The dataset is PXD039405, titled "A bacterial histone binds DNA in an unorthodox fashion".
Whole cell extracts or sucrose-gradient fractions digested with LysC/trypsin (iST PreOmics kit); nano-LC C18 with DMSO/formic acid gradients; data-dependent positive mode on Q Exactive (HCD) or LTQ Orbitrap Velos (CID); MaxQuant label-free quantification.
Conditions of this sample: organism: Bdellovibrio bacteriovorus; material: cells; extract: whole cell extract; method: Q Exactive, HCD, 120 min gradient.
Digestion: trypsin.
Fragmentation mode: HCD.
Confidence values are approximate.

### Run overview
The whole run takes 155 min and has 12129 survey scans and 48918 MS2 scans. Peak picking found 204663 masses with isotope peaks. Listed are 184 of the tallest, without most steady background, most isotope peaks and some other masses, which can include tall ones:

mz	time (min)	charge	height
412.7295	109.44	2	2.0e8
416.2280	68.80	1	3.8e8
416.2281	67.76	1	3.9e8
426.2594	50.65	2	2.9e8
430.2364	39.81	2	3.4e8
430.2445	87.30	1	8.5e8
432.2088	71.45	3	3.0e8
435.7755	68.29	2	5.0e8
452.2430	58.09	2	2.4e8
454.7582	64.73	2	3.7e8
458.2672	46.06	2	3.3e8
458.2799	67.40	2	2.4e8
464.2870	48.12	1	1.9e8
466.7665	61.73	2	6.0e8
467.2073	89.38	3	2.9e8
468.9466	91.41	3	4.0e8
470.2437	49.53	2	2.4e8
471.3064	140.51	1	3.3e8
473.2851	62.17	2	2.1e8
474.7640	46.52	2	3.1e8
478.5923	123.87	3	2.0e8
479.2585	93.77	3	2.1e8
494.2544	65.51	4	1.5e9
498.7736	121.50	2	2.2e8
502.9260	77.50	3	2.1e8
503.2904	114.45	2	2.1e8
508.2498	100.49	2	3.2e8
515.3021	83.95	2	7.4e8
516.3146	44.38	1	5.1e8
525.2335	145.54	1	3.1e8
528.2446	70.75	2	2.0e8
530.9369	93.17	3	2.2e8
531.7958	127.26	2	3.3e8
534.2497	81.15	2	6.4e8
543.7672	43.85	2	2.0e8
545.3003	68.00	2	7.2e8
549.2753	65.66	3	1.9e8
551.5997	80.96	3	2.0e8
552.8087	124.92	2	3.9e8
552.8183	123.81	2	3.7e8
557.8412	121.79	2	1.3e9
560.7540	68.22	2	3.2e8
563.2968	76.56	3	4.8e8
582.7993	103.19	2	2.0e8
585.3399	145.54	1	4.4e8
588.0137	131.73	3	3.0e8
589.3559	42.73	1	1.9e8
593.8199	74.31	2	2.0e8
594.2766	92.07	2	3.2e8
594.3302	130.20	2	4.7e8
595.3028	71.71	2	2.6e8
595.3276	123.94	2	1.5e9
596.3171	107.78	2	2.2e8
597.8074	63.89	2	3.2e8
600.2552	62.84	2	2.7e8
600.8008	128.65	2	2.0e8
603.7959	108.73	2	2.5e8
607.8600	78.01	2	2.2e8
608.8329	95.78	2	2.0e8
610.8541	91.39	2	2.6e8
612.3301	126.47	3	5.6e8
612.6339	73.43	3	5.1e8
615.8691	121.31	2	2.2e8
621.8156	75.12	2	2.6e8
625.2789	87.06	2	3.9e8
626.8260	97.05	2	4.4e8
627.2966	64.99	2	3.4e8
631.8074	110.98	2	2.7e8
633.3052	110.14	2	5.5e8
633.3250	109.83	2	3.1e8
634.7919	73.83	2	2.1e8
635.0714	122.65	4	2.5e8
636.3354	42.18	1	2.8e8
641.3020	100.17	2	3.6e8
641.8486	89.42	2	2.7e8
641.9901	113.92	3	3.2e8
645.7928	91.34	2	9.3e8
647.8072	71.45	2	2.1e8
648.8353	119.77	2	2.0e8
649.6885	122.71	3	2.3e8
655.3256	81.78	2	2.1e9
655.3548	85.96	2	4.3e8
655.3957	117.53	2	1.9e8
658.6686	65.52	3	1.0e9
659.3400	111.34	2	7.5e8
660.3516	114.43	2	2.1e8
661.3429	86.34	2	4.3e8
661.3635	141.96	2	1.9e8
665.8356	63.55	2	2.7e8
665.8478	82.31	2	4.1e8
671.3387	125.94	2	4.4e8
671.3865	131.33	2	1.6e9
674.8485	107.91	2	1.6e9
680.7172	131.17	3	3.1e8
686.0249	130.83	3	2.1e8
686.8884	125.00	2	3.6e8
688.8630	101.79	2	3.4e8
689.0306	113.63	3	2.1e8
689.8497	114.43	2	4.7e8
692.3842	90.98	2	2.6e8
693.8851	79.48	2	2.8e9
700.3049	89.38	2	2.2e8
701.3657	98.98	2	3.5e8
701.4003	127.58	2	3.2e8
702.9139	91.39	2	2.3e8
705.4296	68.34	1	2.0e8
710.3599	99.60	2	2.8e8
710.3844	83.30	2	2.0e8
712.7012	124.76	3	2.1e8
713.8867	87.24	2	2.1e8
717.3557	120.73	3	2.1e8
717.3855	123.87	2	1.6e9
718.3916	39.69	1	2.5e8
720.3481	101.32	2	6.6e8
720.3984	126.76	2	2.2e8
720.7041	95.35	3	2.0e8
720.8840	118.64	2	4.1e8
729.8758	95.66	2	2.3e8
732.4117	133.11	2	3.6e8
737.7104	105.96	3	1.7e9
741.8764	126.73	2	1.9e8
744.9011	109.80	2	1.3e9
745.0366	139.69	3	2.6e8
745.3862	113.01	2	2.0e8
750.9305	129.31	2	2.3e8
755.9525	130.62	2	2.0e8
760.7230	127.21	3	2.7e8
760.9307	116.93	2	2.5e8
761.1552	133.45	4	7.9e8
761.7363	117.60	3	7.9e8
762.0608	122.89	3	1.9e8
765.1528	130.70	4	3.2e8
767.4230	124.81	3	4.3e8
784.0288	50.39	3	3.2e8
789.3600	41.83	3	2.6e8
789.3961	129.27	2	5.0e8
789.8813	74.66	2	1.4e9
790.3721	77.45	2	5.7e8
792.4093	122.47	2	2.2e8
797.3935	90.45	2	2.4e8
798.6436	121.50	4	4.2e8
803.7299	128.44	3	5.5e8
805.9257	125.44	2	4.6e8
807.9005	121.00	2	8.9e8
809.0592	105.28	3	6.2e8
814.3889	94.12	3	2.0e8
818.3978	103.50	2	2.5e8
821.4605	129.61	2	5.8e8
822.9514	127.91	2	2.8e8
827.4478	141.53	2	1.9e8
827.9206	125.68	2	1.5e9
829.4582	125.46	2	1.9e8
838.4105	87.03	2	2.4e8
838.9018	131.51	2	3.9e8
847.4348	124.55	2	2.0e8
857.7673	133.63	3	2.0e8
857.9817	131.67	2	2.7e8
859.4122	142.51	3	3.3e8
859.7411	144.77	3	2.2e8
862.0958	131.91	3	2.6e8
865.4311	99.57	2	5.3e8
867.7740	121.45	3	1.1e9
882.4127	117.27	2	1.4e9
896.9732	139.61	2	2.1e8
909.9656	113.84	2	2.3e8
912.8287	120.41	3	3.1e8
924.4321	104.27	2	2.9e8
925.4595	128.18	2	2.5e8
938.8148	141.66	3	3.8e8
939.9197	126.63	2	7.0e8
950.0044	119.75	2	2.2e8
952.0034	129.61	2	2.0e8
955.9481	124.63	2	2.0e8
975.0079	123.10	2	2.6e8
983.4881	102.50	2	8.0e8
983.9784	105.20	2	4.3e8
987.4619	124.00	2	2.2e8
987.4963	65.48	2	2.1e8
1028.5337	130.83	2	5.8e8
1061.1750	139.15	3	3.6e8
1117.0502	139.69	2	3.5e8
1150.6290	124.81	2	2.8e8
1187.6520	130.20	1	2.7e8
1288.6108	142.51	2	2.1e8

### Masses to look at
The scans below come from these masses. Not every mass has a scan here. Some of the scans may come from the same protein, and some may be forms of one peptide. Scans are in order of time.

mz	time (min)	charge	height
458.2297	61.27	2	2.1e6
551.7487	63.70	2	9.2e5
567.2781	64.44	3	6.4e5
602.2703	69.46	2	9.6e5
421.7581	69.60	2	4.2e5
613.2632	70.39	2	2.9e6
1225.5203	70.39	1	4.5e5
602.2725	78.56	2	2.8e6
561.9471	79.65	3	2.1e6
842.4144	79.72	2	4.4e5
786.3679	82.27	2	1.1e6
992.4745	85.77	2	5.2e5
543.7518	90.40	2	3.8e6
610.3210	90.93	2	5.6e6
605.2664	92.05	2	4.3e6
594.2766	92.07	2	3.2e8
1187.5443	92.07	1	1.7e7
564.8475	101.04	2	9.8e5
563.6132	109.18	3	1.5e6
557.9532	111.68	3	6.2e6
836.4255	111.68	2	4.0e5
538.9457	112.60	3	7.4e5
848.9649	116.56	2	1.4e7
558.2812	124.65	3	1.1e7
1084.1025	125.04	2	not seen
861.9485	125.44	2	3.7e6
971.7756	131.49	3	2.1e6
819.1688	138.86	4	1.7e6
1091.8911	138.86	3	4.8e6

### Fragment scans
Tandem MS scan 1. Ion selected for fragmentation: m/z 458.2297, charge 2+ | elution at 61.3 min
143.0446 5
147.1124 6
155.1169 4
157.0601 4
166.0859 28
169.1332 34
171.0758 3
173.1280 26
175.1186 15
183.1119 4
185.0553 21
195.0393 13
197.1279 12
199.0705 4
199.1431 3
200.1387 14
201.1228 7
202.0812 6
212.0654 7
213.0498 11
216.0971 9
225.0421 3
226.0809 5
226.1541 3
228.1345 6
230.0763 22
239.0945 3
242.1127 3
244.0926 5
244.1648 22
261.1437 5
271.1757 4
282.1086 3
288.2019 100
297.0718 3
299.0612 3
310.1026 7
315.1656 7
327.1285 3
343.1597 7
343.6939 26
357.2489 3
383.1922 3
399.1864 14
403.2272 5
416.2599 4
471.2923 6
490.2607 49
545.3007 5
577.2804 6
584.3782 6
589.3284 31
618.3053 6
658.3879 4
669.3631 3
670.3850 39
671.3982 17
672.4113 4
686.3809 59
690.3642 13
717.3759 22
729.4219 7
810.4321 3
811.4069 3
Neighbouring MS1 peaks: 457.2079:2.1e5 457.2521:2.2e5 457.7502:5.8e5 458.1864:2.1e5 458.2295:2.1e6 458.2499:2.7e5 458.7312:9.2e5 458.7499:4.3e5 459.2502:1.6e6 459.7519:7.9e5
Peak identities: y1 (175.12), y2 (288.20), y3 (403.23), y4 (490.26), y5 (589.33), y6 (686.38), y6++ (343.69), b2 (230.08), b3 (327.13), y2-NH3 (271.18), b2-H2O (212.07), b2-NH3 (213.05), b3-NH3 (310.10), a2 (202.08), PV-CO internal (169.13), PV internal (197.13), PVSD internal (399.19)
Interpretation: DNPVSDIR (secure)
From: Biotin--synthetase (birA, Q6MJL2)

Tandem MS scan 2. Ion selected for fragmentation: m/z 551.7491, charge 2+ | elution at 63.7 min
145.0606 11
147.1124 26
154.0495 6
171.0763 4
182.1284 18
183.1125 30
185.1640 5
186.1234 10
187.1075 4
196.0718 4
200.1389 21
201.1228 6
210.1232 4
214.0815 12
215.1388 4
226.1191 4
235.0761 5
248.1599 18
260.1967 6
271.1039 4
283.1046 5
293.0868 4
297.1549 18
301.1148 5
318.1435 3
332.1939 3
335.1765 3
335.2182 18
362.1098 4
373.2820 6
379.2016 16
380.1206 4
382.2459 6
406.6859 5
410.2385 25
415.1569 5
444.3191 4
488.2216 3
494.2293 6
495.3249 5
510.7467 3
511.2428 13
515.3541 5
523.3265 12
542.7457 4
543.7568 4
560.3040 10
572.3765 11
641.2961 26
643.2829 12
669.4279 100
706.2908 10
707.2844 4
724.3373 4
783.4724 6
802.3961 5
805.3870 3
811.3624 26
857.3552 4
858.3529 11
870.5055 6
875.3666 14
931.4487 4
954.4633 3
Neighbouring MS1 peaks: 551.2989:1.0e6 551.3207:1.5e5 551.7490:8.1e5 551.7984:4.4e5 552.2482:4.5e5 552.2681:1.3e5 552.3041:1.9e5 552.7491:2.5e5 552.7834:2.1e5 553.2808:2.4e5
Peak identities: y1 (147.11), y2 (248.16), y3 (379.20), y4 (494.23), y5 (641.30), y7 (875.37), y6-CH4SO (724.34), y7-CH4SO (811.36), y7-H2O (857.36), b2-H2O (210.12), b3-H2O (297.15), b6-H2O (706.29), a2 (200.14), parent-H2O++ (542.75)
Interpretation: QVSM[Oxidation]FDMTK (secure)
From: DM2 domain-containing protein (Bd1337, Q6MNC2)

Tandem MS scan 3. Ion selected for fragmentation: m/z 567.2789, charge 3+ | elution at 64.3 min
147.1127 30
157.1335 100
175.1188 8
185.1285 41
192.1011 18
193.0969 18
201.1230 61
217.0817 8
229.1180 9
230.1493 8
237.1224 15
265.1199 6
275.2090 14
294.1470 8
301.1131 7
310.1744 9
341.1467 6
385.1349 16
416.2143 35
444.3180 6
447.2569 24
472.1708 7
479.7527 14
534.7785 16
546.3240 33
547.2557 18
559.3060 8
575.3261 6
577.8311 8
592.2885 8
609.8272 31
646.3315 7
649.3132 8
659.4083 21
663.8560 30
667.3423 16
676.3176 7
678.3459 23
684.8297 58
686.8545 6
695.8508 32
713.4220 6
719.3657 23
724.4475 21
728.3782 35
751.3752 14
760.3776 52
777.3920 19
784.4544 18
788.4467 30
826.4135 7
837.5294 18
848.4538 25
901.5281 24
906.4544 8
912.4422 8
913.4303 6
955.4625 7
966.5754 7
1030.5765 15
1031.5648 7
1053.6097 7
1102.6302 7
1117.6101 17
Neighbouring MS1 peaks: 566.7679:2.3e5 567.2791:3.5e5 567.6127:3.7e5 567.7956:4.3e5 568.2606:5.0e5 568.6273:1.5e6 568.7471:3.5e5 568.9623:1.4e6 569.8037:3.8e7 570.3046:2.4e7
Peak identities: y1 (147.11), y2 (275.21), y4 (447.26), y5 (546.32), y6 (659.41), y10 (1031.56), y11 (1102.63), b2 (265.12), y15-NH3++ (760.38), a2 (237.12), a3 (294.15)
Interpretation: YTGM[Oxidation]EADGSLLVGDKK (secure)
From: Biotin--synthetase (birA, Q6MJL2)

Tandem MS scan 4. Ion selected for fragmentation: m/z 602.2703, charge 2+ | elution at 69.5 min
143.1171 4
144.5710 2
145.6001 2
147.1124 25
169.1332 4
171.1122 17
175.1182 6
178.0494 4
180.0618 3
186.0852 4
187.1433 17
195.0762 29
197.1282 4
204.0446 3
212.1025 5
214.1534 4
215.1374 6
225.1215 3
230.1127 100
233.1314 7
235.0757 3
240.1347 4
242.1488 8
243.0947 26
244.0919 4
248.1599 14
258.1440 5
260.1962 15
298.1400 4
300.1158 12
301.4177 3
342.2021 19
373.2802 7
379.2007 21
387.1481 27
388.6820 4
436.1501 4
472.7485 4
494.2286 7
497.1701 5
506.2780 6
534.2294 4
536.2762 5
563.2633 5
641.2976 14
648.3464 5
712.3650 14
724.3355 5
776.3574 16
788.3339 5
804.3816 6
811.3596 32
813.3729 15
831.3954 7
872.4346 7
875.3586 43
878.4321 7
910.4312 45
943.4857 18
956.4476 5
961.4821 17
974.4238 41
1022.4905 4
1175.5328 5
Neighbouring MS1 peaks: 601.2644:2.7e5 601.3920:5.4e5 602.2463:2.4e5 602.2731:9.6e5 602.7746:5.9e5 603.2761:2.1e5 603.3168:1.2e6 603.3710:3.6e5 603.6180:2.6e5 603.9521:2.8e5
Relative to scan 2, this peptide measures about 101.04 Da heavier. Recurring here: that scan's y1, y2, y3, y4, y5 and y7.
Peak identities: y1 (147.11), y2 (248.16), y3 (379.20), y4 (494.23), y5 (641.30), y6 (788.33), y7 (875.36), y8 (974.42), b2 (230.11), y6-CH4SO (724.34), y7-CH4SO (811.36), y8-CH4SO (910.43), b2-H2O (212.10), SM[Oxidation]FD internal (497.17)
Interpretation: TQVSM[Oxidation]FDMTK (secure)
From: DM2 domain-containing protein (Bd1337, Q6MNC2)

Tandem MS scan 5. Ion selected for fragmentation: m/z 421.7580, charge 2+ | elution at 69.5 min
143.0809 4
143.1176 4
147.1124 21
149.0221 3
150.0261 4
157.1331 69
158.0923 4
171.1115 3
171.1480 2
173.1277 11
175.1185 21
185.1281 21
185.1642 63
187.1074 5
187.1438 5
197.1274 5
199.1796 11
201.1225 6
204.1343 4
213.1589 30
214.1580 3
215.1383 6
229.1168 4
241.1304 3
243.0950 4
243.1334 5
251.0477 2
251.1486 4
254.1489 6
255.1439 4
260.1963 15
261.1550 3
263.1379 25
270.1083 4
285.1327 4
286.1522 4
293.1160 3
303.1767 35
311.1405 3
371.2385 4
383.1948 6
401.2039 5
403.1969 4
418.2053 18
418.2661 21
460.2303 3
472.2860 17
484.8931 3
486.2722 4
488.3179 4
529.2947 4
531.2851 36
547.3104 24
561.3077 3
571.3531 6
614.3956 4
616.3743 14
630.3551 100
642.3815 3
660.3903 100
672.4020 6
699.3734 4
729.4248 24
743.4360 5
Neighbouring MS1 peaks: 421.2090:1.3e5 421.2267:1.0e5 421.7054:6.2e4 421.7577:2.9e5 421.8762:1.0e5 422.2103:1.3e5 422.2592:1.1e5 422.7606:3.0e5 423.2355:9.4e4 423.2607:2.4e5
Peak identities: y1 (175.12), y3 (303.18), y4 (418.21), y5 (531.29), y6 (630.36), y7 (729.42), b2 (213.16), y1-NH3 (158.09), y3-NH3 (286.15), a2 (185.16)
Interpretation: IVVLDAGR (secure)
From: Maltose/maltodextrin import ATP-binding protein MalK (malK, P68188, Escherichia coli)

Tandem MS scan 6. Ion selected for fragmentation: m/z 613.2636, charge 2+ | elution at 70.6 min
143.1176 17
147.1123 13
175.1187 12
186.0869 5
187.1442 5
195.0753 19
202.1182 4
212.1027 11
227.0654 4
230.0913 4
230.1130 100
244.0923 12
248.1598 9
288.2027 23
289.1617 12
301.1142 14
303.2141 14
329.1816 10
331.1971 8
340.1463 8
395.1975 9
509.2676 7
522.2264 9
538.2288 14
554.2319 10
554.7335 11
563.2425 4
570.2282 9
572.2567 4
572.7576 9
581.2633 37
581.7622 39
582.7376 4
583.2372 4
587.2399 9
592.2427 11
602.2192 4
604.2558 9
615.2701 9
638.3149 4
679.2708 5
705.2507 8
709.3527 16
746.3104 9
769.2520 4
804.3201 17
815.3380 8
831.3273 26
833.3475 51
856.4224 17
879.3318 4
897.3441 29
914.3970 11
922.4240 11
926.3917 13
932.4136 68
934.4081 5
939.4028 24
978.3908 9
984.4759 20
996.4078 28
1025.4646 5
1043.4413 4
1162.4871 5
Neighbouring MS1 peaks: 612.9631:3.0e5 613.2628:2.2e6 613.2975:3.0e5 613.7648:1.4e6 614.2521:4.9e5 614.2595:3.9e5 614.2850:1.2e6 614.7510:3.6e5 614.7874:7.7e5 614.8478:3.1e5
Against scan 4, the neutral mass is about 21.99 Da heavier. Shared peaks include that scan's b2, y1 and y2. Shifted by that mass: that scan's y7 to 897.34, y8 to 996.41.
Peak identities: y1 (147.11), y2 (248.16), y3 (395.20), y5 (679.27), y7 (897.34), y8 (996.41), b2 (230.11), b3 (329.18), b7 (831.33), y3-CH4SO (331.20), y5-CH4SO (615.27), y6-CH4SO (746.31), y7-CH4SO (833.35), y7-H2O (879.33), y8-CH4SO (932.41), b2-H2O (212.10), a2 (202.12), parent-CH4SO++ (581.26), parent-H2O++ (604.26), parent-CH4SO++ isotope (581.76)
Interpretation: TQVSMFDM[Oxidation]TK + a sodium ion in place of a proton (+21.982 Da) (site open) (probable)
From: DM2 domain-containing protein (Bd1337, Q6MNC2)

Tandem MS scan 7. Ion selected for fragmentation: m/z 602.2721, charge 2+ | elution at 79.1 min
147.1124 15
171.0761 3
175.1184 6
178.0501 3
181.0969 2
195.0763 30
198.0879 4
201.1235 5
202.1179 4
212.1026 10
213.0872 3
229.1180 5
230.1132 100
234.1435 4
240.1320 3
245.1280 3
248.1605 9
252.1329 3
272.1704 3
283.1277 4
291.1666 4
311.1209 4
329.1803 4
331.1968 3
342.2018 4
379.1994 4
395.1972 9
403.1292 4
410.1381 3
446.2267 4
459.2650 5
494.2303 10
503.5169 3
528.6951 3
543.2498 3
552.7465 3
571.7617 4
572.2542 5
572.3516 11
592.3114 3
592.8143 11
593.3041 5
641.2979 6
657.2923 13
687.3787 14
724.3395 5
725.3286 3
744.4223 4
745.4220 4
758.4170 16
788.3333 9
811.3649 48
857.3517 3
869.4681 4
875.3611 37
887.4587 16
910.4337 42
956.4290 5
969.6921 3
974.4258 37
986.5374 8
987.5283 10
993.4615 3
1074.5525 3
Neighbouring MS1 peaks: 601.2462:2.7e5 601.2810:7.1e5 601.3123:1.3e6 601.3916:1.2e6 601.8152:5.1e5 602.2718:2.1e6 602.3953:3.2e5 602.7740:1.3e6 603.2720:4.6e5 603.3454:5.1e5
Same precursor as scan 4, but 10 min later. The peaks in common include that scan's y1, y2, y3, y4, y5, y6, y7 and y8.
Peak identities: y1 (147.11), y2 (248.16), y3 (379.20), y4 (494.23), y5 (641.30), y6 (788.33), y7 (875.36), y8 (974.43), b2 (230.11), b3 (329.18), y7-CH4SO (811.36), y7-H2O (857.35), y8-CH4SO (910.43), y8-H2O (956.43), b2-H2O (212.10), b2-NH3 (213.09), a2 (202.12), M[Oxidation]FD internal (410.14)
Interpretation: TQVSM[Oxidation]FDMTK (probable); alternatively TQVSMFDM[Oxidation]TK (outside chance)
The fragments leave the site open.
From: DM2 domain-containing protein (Bd1337, Q6MNC2)

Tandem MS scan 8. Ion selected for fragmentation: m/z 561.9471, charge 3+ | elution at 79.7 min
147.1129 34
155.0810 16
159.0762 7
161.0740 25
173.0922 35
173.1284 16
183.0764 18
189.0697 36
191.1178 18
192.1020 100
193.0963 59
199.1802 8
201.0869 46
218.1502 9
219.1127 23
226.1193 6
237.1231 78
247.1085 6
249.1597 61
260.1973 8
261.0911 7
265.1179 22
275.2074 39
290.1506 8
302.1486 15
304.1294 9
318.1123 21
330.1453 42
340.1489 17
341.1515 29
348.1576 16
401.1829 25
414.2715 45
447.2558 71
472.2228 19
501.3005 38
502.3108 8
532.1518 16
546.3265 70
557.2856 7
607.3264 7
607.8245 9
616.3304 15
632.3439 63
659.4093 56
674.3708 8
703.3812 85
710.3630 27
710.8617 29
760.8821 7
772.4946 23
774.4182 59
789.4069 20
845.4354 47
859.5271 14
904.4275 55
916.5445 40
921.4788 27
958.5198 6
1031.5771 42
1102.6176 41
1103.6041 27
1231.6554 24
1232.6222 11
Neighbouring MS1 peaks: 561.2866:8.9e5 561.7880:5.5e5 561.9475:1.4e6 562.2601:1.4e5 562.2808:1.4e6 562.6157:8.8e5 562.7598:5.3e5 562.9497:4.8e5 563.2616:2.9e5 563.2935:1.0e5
Against scan 3, this peptide measures about 16.00 Da lighter. Recurring here: that scan's b2, y1, y2, y4, y5, y6, y10 and y11.
Peak identities: y1 (147.11), y2 (275.21), y4 (447.26), y5 (546.33), y6 (659.41), y7 (772.49), y8 (859.53), y9 (916.54), y10 (1031.58), y11 (1102.62), y12 (1231.66), y12++ (616.33), y14++ (710.36), y15++ (760.88), b2 (265.12), y12-H2O++ (607.33), y12-NH3++ (607.82), b2-H2O (247.11), b3-H2O (304.13), a2 (237.12), GME internal (318.11), y14++ isotope (710.86)
Interpretation: YTGMEADGSLLVGDKK (secure)
From: Biotin--synthetase (birA, Q6MJL2)

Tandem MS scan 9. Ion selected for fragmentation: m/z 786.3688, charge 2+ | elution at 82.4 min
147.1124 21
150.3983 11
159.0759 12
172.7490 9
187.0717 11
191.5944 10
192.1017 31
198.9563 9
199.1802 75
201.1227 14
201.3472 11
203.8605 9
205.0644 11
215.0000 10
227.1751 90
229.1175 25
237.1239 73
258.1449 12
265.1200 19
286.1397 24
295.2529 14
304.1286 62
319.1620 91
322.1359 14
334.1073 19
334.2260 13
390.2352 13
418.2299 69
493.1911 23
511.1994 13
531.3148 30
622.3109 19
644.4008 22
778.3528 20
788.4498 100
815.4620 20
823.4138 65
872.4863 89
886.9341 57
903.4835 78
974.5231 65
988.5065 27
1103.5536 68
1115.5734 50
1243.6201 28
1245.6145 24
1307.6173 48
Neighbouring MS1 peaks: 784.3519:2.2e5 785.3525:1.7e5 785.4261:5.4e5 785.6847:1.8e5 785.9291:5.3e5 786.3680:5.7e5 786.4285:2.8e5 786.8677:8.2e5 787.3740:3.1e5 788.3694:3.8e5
Relative to scan 3, this peptide measures about 128.09 Da lighter. Shared peaks include that scan's b2 and y1. Shifted by that mass: scan 3's y4 to 319.16 (y3 here), y5 to 418.23 (y4 here), y6 to 531.31 (y5 here), y10 to 903.48 (y9 here), y11 to 974.52 (y10 here).
Peak identities: y1 (147.11), y3 (319.16), y4 (418.23), y5 (531.31), y6 (644.40), y8 (788.45), y9 (903.48), y10 (974.52), y11 (1103.55), y13 (1307.62), b2 (265.12), b3 (322.14), y13-CH4SO (1243.62), b3-H2O (304.13), a2 (237.12), TG internal (159.08), AD internal (187.07), LL-CO internal (199.18), SL internal (201.12), GM[Oxidation] internal (205.06), LL internal (227.18), GSL internal (258.14), GM[Oxidation]E internal (334.11)
Interpretation: YTGM[Oxidation]EADGSLLVGDK (secure)
From: Biotin--synthetase (birA, Q6MJL2)

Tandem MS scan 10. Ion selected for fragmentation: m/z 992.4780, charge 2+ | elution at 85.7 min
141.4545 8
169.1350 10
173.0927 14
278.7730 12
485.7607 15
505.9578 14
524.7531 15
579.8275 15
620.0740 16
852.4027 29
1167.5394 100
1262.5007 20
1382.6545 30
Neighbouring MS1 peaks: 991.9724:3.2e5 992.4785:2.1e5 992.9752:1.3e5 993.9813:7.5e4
Peak identities: y7 (852.40), y10 (1167.54), b2 (173.09), y9-H2O++ (524.75)
Interpretation: TALSNDTITDVQSNAYNR via the M+1 peak (uncertain)
From: Uncharacterized protein (Bd3345, Q6MI31), if the peptide is right

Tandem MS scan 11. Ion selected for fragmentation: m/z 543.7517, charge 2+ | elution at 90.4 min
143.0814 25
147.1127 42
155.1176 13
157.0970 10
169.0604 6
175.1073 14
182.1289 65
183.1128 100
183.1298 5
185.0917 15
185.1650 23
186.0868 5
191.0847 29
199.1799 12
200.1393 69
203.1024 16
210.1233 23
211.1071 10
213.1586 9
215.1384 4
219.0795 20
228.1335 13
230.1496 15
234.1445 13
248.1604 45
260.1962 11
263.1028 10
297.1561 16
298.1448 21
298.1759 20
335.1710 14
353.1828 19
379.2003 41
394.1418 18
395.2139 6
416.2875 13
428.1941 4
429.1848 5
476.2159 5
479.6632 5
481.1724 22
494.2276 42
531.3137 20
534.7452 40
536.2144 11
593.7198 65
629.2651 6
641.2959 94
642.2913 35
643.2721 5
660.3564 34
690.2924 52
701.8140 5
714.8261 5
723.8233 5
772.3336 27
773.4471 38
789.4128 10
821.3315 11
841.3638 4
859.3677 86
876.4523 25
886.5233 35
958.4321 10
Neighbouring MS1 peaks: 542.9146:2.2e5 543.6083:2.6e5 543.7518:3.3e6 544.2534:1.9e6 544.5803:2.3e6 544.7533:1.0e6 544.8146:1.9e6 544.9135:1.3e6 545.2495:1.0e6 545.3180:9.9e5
Compared with scan 2, this peptide measures about 15.99 Da lighter. The peaks in common include that scan's y1, y2, y3, y4 and y5. Moved by the same mass: scan 2's y7 to 859.37.
Peak identities: y1 (147.11), y2 (248.16), y3 (379.20), y4 (494.23), y5 (641.30), y6 (772.33), y7 (859.37), y8 (958.43), b2 (228.13), y2-H2O (230.15), y4-H2O (476.22), y7-H2O (841.36), b2-H2O (210.12), b2-NH3 (211.11), b3-H2O (297.16), b4-H2O (428.19), b6-H2O (690.29), b7-H2O (821.33), a2 (200.14), parent-H2O++ (534.75), SM-CO internal (191.08), SM internal (219.08), FD internal (263.10), MFD internal (394.14), SMFD internal (481.17)
Interpretation: QVSMFDMTK (secure)
From: DM2 domain-containing protein (Bd1337, Q6MNC2)

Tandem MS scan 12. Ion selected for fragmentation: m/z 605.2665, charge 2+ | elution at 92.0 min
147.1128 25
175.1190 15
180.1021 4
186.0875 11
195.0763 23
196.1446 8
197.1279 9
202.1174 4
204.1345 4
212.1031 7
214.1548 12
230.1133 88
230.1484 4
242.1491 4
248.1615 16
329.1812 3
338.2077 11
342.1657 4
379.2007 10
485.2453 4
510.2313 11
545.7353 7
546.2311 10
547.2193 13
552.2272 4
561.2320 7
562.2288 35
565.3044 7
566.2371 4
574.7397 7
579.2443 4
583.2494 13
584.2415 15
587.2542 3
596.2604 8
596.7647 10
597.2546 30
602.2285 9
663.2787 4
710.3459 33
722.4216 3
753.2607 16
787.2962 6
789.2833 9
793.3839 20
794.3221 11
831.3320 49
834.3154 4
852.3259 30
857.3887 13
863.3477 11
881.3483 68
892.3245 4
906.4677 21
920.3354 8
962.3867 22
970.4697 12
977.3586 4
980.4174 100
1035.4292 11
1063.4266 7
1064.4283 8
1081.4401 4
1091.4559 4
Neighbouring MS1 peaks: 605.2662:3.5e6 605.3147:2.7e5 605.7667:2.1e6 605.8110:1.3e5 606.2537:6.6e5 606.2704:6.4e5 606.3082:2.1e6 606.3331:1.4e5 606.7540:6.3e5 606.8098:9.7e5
Compared with scan 6, this peptide measures about 15.99 Da lighter. The peaks in common include scan 6's b2, b3, b7, y1 and y2. Moved by the same mass: scan 6's y3 to 379.20, y5 to 663.28, y7 to 881.35, y8 to 980.42.
Peak identities: y1 (147.11), y2 (248.16), y3 (379.20), y5 (663.28), y6 (794.32), y7 (881.35), y8 (980.42), b2 (230.11), b3 (329.18), b7 (831.33), b8 (962.39), b9 (1063.43), y2-H2O (230.15), y7-H2O (863.35), y9-NH3 (1091.46), y9-H2O++ (545.74), y9-NH3++ (546.23), b2-H2O (212.10), a2 (202.12), a9 (1035.43), parent-H2O++ (596.26), parent-H2O++ isotope (596.76), b9 isotope (1064.43)
Interpretation: TQVSMFDMTK, carrying a sodium ion in place of a proton (+21.982 Da) at an undetermined site (probable)
From: DM2 domain-containing protein (Bd1337, Q6MNC2)

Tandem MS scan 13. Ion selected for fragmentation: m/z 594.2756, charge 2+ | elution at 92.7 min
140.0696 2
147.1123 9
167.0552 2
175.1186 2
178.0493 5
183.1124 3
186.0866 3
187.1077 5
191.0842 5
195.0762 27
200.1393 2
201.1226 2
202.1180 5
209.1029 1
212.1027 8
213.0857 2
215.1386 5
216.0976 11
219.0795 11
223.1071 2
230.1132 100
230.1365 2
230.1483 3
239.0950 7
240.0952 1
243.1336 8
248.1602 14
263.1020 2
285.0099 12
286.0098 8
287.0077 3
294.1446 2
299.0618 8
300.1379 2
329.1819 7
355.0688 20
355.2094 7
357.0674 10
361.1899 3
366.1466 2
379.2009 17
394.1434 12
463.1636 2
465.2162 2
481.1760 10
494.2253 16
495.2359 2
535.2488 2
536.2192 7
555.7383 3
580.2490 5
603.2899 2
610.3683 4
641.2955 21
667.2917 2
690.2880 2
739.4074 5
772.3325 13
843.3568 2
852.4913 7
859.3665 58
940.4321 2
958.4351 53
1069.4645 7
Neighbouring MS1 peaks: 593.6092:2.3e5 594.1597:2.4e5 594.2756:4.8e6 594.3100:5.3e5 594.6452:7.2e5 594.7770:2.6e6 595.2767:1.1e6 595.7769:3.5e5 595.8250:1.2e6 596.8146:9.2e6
Against scan 4, this peptide measures about 15.99 Da lighter. Shared peaks include that scan's b2, y1, y2, y3, y4 and y5. Moved by the same mass: scan 4's y6 to 772.33, y7 to 859.37, y8 to 958.44.
Peak identities: y1 (147.11), y2 (248.16), y3 (379.20), y4 (494.23), y5 (641.30), y6 (772.33), y7 (859.37), y8 (958.44), b2 (230.11), b3 (329.18), y2-H2O (230.15), y3-H2O (361.19), y8-H2O (940.43), y9-NH3 (1069.46), b2-H2O (212.10), b2-NH3 (213.09), a2 (202.12), VS internal (187.11), SM-CO internal (191.08), SM internal (219.08), FD internal (263.10), SMF internal (366.15), MFD internal (394.14), VSMF internal (465.22), SMFD internal (481.18)
Interpretation: TQVSMFDMTK (secure)
From: DM2 domain-containing protein (Bd1337, Q6MNC2)

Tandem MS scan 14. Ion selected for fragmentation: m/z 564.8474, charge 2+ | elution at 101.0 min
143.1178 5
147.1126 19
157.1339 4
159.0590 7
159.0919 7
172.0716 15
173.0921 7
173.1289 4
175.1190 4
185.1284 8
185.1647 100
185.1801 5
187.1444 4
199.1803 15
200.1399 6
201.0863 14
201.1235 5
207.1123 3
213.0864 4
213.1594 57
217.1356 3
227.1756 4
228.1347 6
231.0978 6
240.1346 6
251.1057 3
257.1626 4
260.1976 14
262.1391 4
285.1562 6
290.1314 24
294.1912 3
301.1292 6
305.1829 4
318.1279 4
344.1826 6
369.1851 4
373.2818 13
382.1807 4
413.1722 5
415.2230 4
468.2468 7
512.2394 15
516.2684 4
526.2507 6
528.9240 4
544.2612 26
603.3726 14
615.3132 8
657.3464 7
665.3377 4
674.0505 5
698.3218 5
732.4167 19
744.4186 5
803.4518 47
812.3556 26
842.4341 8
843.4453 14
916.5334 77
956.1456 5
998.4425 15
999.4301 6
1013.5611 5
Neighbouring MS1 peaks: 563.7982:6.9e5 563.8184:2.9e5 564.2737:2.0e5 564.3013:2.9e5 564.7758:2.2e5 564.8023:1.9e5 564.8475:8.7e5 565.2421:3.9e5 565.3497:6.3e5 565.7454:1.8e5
Peak identities: y1 (147.11), y2 (260.20), y3 (373.28), y5 (603.37), y6 (732.42), y7 (803.45), y8 (916.53), b2 (213.16), a2 (185.16), LA-CO internal (157.13), AE-CO internal (173.09), LA internal (185.13), IL-CO internal (199.18), AE internal (201.09), ET-H2O internal (213.09), IL internal (227.18), ET internal (231.10), TEI internal (344.18)
Interpretation: VILAETEILK (secure)
From: Uncharacterized protein (Bd3345, Q6MI31)

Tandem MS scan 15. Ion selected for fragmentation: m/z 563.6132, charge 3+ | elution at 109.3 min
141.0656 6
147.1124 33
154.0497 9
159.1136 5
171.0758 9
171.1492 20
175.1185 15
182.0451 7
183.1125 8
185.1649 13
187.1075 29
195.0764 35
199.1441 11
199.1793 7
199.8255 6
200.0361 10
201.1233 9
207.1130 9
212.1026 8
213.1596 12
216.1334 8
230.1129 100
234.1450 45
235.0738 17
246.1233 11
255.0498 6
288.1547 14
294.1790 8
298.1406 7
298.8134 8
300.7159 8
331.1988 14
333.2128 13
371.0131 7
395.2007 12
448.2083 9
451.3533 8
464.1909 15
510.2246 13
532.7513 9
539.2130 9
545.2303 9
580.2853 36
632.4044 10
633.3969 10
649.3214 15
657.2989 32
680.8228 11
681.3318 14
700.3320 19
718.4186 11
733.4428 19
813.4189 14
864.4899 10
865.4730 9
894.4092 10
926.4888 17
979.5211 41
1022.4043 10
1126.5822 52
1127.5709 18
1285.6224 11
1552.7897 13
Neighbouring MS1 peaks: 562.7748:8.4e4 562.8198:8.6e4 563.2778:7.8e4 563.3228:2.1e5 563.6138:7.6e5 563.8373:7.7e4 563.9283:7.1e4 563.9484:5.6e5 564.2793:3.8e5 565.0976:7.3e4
Compared with scan 7, this peptide measures about 485.29 Da heavier. The peaks in common include scan 7's b2 and y1. Shifted by that mass: scan 7's y2 to 733.44 (y6 here), y3 to 864.49 (y7 here), y4 to 979.52 (y8 here), y5 to 1126.58 (y9 here).
Peak identities: y1 (147.11), y2 (234.15), y3 (333.21), y5 (632.40), y6 (733.44), y7 (864.49), y8 (979.52), y9 (1126.58), y11++ (680.82), b2 (230.11), y2-H2O (216.13), b2-H2O (212.10), b5-H2O (545.23)
Interpretation: TQVSM[Oxidation]FDMTK[Carboxymethyl]LVSK (favoured)
From: DM2 domain-containing protein (Bd1337, Q6MNC2), if the peptide is right

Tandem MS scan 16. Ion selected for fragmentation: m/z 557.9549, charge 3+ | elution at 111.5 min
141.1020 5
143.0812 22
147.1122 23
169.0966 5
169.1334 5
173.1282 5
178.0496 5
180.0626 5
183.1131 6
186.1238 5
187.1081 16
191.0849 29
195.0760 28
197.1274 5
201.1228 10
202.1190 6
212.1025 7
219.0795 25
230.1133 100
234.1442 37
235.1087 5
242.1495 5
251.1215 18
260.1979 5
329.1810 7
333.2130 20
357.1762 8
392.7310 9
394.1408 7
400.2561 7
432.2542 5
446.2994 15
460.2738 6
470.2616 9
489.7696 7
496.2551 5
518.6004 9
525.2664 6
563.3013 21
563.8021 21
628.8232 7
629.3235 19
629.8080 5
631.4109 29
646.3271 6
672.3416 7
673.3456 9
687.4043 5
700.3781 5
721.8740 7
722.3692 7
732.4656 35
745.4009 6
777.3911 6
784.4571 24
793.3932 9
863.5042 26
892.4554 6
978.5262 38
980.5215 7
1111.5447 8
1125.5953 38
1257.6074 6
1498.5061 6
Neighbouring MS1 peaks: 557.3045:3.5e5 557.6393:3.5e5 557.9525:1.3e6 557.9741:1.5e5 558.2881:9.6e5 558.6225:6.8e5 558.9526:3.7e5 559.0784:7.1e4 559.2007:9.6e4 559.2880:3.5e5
Against scan 13, the neutral mass is about 484.31 Da heavier. Recurring here: scan 13's b2, b3 and y1. Shifted by that mass: scan 13's y2 to 732.47 (y6 here), y3 to 863.50 (y7 here), y4 to 978.53 (y8 here), y5 to 1125.60 (y9 here).
Peak identities: y1 (147.11), y2 (234.14), y3 (333.21), y4 (446.30), y5 (631.41), y6 (732.47), y7 (863.50), y7++ (432.25), y8 (978.53), y8++ (489.77), y9 (1125.60), y9++ (563.30), y10++ (628.82), y11++ (672.34), y12++ (721.87), b2 (230.11), b3 (329.18), y13-NH3++ (777.39), b2-H2O (212.10), a2 (202.12), VS-H2O internal (169.10), VS internal (187.11), SM-CO internal (191.08), SM internal (219.08), MFD internal (394.14), TK[Carbamidomethyl]L internal (400.26), y9++ isotope (563.80), y12++ isotope (722.37)
Interpretation: TQVSMFDMTK[Carbamidomethyl]LVSK (probable)
From: DM2 domain-containing protein (Bd1337, Q6MNC2)

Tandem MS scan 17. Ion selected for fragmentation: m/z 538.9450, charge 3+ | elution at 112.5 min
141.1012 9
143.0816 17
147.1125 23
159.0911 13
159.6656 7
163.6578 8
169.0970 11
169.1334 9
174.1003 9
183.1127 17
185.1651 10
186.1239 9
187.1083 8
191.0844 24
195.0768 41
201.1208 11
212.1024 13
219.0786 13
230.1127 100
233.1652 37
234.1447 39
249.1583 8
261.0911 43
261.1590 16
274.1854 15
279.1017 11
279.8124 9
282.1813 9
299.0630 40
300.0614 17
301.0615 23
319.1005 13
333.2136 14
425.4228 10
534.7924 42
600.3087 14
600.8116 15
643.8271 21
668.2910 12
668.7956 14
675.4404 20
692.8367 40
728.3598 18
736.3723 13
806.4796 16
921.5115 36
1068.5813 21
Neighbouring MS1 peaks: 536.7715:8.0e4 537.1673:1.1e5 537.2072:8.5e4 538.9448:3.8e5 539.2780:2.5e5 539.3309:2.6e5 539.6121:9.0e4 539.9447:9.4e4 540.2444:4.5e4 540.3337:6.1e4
Compared with scan 16, this peptide measures about 57.03 Da lighter. Shared peaks include that scan's b2, y1, y2 and y3. Moved by the same mass, divided by the ion's charge: that scan's y6 to 675.44, y7 to 806.48, y8 to 921.51, y9 to 1068.58, y9++ to 534.79.
Peak identities: y1 (147.11), y2 (234.14), y3 (333.21), y6 (675.44), y7 (806.48), y8 (921.51), y9 (1068.58), y9++ (534.79), y10++ (600.31), y11++ (643.83), b2 (230.11), b2-H2O (212.10), y10++ isotope (600.81)
Interpretation: TQVSMFDMTKLVSK (secure)
From: DM2 domain-containing protein (Bd1337, Q6MNC2)

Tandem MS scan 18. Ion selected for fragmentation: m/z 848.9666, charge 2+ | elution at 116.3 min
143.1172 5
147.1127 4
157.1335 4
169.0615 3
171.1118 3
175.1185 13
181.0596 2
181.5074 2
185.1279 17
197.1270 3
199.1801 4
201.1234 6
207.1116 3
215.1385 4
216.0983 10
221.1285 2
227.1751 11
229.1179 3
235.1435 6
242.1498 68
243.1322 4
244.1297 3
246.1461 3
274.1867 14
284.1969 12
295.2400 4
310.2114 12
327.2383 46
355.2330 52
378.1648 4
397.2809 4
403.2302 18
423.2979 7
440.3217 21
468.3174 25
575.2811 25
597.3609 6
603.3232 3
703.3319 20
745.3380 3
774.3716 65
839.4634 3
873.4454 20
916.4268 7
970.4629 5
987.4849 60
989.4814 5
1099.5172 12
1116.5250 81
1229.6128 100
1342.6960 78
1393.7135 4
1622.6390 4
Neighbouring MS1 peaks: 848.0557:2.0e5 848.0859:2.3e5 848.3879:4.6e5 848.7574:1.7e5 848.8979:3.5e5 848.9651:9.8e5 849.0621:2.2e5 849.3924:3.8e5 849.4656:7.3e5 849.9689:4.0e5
Peak identities: y1 (175.12), y2 (274.19), y3 (403.23), y5 (575.28), y6 (703.33), y7 (774.37), y8 (873.45), y9 (987.48), y10 (1116.53), y11 (1229.61), y12 (1342.70), b2 (185.13), b3 (242.15), b4 (355.23), b5 (468.32), y9-NH3 (970.46), a2 (157.13), a4 (327.24), a5 (440.32), GI-CO internal (143.12), GI internal (171.11), IL-CO internal (199.18), EV-CO internal (201.12), LE-CO internal (215.14), IL internal (227.18), EV internal (229.12), LE internal (243.13), GIL internal (284.20), GILL internal (397.28)
Interpretation: IAGILLENVAQGDEVR (secure)
From: Biotin--synthetase (birA, Q6MJL2)

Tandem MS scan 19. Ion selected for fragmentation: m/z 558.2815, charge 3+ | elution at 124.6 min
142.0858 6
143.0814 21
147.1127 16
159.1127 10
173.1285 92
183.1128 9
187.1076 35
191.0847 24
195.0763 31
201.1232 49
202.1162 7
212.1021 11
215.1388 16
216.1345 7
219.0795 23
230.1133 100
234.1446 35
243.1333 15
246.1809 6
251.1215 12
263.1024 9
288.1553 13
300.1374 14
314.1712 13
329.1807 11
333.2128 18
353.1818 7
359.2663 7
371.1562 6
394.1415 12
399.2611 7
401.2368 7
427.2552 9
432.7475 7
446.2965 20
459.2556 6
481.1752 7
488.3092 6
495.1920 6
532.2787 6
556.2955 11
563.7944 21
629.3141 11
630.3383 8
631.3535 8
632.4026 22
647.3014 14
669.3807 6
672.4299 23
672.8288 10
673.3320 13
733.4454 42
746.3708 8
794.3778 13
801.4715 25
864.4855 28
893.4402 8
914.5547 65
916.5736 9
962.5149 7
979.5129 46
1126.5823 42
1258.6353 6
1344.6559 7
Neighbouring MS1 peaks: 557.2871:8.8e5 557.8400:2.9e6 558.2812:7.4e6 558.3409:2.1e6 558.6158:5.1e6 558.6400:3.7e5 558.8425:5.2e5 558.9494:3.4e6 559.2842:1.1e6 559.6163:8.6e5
Against scan 16, this peptide measures about 0.98 Da heavier. Recurring here: scan 16's b2, b3, y1, y2, y3 and y4. Shifted by that mass, divided by the ion's charge: that scan's y5 to 632.40, y6 to 733.45, y7 to 864.49, y7++ to 432.75, y8 to 979.51.
Peak identities: y1 (147.11), y2 (234.14), y3 (333.21), y4 (446.30), y5 (632.40), y6 (733.45), y7 (864.49), y7++ (432.75), y8 (979.51), y9 (1126.58), y9++ (563.79), y10++ (629.31), y11 (1344.66), y11++ (672.83), b2 (230.11), b3 (329.18), y2-H2O (216.13), y4-NH3++ (215.14), b2-H2O (212.10), a2 (202.12), VS-CO internal (159.11), VS internal (187.11), SM-CO internal (191.08), SM internal (219.08), FD internal (263.10), TK[Carboxymethyl] internal (288.16), MFD internal (394.14), K[Carboxymethyl]LV internal (399.26), TK[Carboxymethyl]L internal (401.24), SMFD internal (481.18), FDMT internal (495.19), MTK[Carboxymethyl]L internal (532.28), y11++ isotope (673.33)
Interpretation: TQVSMFDMTK[Carboxymethyl]LVSK (favoured)
From: DM2 domain-containing protein (Bd1337, Q6MNC2), if the peptide is right

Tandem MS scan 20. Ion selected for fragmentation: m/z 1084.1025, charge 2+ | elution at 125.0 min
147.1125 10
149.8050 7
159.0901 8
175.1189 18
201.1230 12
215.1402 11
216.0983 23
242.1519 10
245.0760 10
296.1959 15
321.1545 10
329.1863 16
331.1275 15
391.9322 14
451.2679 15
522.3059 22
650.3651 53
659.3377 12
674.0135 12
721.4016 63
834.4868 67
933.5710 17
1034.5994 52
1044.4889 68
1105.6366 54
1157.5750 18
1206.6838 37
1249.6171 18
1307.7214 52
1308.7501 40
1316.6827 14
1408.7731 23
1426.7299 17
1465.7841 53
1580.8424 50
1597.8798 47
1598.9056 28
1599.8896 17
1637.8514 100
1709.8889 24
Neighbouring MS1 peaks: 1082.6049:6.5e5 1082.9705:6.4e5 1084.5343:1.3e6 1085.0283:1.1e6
Peak identities: none made
Interpretation: none found

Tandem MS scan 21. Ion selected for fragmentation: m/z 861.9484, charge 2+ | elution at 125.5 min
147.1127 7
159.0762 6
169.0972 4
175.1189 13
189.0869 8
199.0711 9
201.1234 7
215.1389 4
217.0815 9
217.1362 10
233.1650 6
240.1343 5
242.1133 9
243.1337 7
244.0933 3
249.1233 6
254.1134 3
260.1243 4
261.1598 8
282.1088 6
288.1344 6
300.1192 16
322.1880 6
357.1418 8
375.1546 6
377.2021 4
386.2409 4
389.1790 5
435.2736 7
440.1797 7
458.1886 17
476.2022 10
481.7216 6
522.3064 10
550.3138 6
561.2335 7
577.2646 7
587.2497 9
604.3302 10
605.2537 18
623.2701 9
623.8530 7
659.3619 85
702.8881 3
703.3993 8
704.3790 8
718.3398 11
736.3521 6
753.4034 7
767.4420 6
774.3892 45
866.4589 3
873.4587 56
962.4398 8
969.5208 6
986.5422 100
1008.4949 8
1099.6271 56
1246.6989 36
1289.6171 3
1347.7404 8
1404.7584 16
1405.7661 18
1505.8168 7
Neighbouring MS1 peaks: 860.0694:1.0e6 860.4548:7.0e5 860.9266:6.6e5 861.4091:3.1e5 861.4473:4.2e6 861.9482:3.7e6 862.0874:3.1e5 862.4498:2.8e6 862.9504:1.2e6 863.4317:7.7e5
Peak identities: none made
Interpretation: unassigned

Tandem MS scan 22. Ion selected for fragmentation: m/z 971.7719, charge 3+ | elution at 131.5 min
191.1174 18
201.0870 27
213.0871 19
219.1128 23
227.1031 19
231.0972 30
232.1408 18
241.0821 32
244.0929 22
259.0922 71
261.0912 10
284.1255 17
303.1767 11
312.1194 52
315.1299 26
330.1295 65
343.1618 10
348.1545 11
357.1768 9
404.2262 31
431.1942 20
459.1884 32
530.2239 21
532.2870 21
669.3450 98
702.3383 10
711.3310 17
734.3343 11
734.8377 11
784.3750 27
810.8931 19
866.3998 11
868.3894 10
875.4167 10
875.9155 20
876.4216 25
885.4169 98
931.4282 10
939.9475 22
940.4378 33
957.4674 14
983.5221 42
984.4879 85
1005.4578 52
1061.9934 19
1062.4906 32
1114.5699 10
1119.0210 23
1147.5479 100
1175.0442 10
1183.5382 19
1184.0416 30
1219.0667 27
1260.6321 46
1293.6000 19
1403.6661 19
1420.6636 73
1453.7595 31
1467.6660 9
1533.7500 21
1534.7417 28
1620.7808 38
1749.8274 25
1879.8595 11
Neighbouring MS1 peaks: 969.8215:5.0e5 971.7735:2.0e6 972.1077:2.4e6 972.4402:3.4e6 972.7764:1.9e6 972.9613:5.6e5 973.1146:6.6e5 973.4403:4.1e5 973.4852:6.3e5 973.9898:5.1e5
Peak identities: y2 (232.14), y3 (303.18), y4 (404.23), y5 (532.29), y6 (669.35), y7 (784.38), y8 (885.42), y9 (984.49), y10 (1147.55), y11 (1260.63), y12 (1420.66), y13 (1533.75), y14 (1620.78), y14++ (810.89), y15 (1749.83), y15++ (875.42), y16++ (939.95), y17++ (1005.46), y18++ (1061.99), y19++ (1119.02), y20++ (1183.54), y21++ (1219.07), b2 (259.09), b3 (330.13), y8-NH3 (868.39), y16-NH3++ (931.43), b2-H2O (241.08), b3-H2O (312.12), b4-H2O (459.19), b5-H2O (530.22), a2 (231.10), AF-CO internal (191.12), EA internal (201.09), AF internal (219.11), EN internal (244.09), ME internal (261.09), AEN internal (315.13), EAF internal (348.15), ENL internal (357.18), y15++ isotope (875.92), y15++ 2nd isotope (876.42), y18++ isotope (1062.49), y20++ isotope (1184.04), y13 isotope (1534.74)
Interpretation: EEAFAENLMEESLC[Carbamidomethyl]LYVTDHQTAGR (secure)
From: Biotin--synthetase (birA, Q6MJL2)

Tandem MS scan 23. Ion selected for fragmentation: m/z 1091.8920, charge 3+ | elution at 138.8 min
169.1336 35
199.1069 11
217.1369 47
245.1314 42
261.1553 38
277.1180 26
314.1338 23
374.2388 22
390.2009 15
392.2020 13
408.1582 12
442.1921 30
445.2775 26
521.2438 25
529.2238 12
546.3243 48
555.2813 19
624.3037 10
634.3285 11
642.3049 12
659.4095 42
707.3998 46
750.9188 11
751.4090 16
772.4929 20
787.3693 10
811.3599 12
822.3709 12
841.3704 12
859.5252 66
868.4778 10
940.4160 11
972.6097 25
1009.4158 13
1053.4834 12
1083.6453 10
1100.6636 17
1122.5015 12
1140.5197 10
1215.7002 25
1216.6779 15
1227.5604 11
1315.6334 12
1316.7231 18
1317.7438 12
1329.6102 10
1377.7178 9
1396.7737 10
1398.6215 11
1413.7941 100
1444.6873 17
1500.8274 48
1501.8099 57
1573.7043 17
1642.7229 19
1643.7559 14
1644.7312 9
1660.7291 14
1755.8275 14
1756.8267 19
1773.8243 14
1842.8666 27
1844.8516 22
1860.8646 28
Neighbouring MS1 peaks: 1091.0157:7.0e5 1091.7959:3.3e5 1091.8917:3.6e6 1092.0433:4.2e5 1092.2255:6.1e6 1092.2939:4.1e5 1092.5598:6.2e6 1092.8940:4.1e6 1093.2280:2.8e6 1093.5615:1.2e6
Peak identities: y2 (261.16), y3 (374.24), y4 (445.28), y5 (546.32), y6 (659.41), y7 (772.49), y8 (859.53), y9 (972.61), y10 (1100.66), y11 (1215.70), y13 (1413.79), y13++ (707.40), y14 (1500.83), y14++ (750.92), b2 (245.13), b3 (392.20), b4 (521.24), b5 (634.33), b12 (1315.63), b13 (1444.69), b14 (1573.70), b14++ (787.37), b16 (1773.82), b17 (1860.86), y10-NH3 (1083.65), y13-NH3 (1396.77), b15-H2O (1642.72), b16-H2O (1755.83), b17-H2O (1842.87), a2 (217.14), PT internal (199.11), FE internal (277.12), PTD internal (314.13), FEL internal (390.20), MFE internal (408.16), PTDQ internal (442.19), PTDQL internal (555.28), PTDQLS internal (642.30), b16-H2O isotope (1756.83)
Interpretation: LMFELTDAVSHAEESLSPTDQLSLLTALNK (secure)
From: Biotin--synthetase (birA, Q6MJL2)

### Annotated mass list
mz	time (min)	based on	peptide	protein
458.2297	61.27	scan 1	DNPVSDIR	birA
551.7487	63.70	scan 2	QVSM[Oxidation]FDMTK	DM2 domain-containing protein (Q6MNC2)
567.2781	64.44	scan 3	YTGM[Oxidation]EADGSLLVGDKK	birA
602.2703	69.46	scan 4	TQVSM[Oxidation]FDMTK	DM2 domain-containing protein (Q6MNC2)
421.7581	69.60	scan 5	IVVLDAGR	malK
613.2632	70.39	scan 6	TQVSMFDM[Oxidation]TK with a sodium ion in place of a proton (+21.982 Da); the site is not settled	DM2 domain-containing protein (Q6MNC2)
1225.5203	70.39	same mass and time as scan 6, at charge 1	TQVSMFDM[Oxidation]TK with a sodium ion in place of a proton (+21.982 Da); the site is not settled	DM2 domain-containing protein (Q6MNC2)
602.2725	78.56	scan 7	TQVSM[Oxidation]FDMTK (site uncertain)	DM2 domain-containing protein (Q6MNC2)
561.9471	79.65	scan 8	YTGMEADGSLLVGDKK	birA
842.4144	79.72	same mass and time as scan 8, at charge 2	YTGMEADGSLLVGDKK	birA
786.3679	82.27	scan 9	YTGM[Oxidation]EADGSLLVGDK	birA
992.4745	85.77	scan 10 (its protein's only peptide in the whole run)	TALSNDTITDVQSNAYNR via the M+1 peak (uncertain)	Uncharacterized protein (Q6MI31), if the peptide is right (rests on one peptide)
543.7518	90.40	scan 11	QVSMFDMTK	DM2 domain-containing protein (Q6MNC2)
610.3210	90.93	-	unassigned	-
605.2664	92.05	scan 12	TQVSMFDMTK with a sodium ion in place of a proton (+21.982 Da); the site is not settled	DM2 domain-containing protein (Q6MNC2)
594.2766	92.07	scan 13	TQVSMFDMTK	DM2 domain-containing protein (Q6MNC2)
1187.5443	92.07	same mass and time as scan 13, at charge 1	TQVSMFDMTK	DM2 domain-containing protein (Q6MNC2)
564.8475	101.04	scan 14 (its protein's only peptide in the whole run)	VILAETEILK	Uncharacterized protein (Q6MI31) (rests on one peptide)
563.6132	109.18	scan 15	TQVSM[Oxidation]FDMTK[Carboxymethyl]LVSK (uncertain)	DM2 domain-containing protein (Q6MNC2), if the peptide is right
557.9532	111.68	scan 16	TQVSMFDMTK[Carbamidomethyl]LVSK	DM2 domain-containing protein (Q6MNC2)
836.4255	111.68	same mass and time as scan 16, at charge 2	TQVSMFDMTK[Carbamidomethyl]LVSK	DM2 domain-containing protein (Q6MNC2)
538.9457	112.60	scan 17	TQVSMFDMTKLVSK	DM2 domain-containing protein (Q6MNC2)
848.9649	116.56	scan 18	IAGILLENVAQGDEVR	birA
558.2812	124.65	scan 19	TQVSMFDMTK[Carboxymethyl]LVSK (uncertain)	DM2 domain-containing protein (Q6MNC2), if the peptide is right
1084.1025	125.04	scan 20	unassigned	-
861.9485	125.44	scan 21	unassigned	-
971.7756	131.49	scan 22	EEAFAENLMEESLC[Carbamidomethyl]LYVTDHQTAGR	birA
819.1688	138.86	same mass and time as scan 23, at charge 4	LMFELTDAVSHAEESLSPTDQLSLLTALNK	birA
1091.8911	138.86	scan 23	LMFELTDAVSHAEESLSPTDQLSLLTALNK	birA

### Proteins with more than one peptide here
- Scans 1, 3, 8, 9, 18, 22 and 23: 6 peptides of Biotin--synthetase (birA, Q6MJL2). These scans cover residues 4-11, 42-66, 134-149, 193-222 and 230-245 of its 251 residues.
- Scans 2, 4, 6, 7, 11, 12, 13, 16 and 17: 3 peptides of DM2 domain-containing protein (Bd1337, Q6MNC2). These scans cover residues 124-137 of its 140 residues. Scans 15 and 19 may belong here too.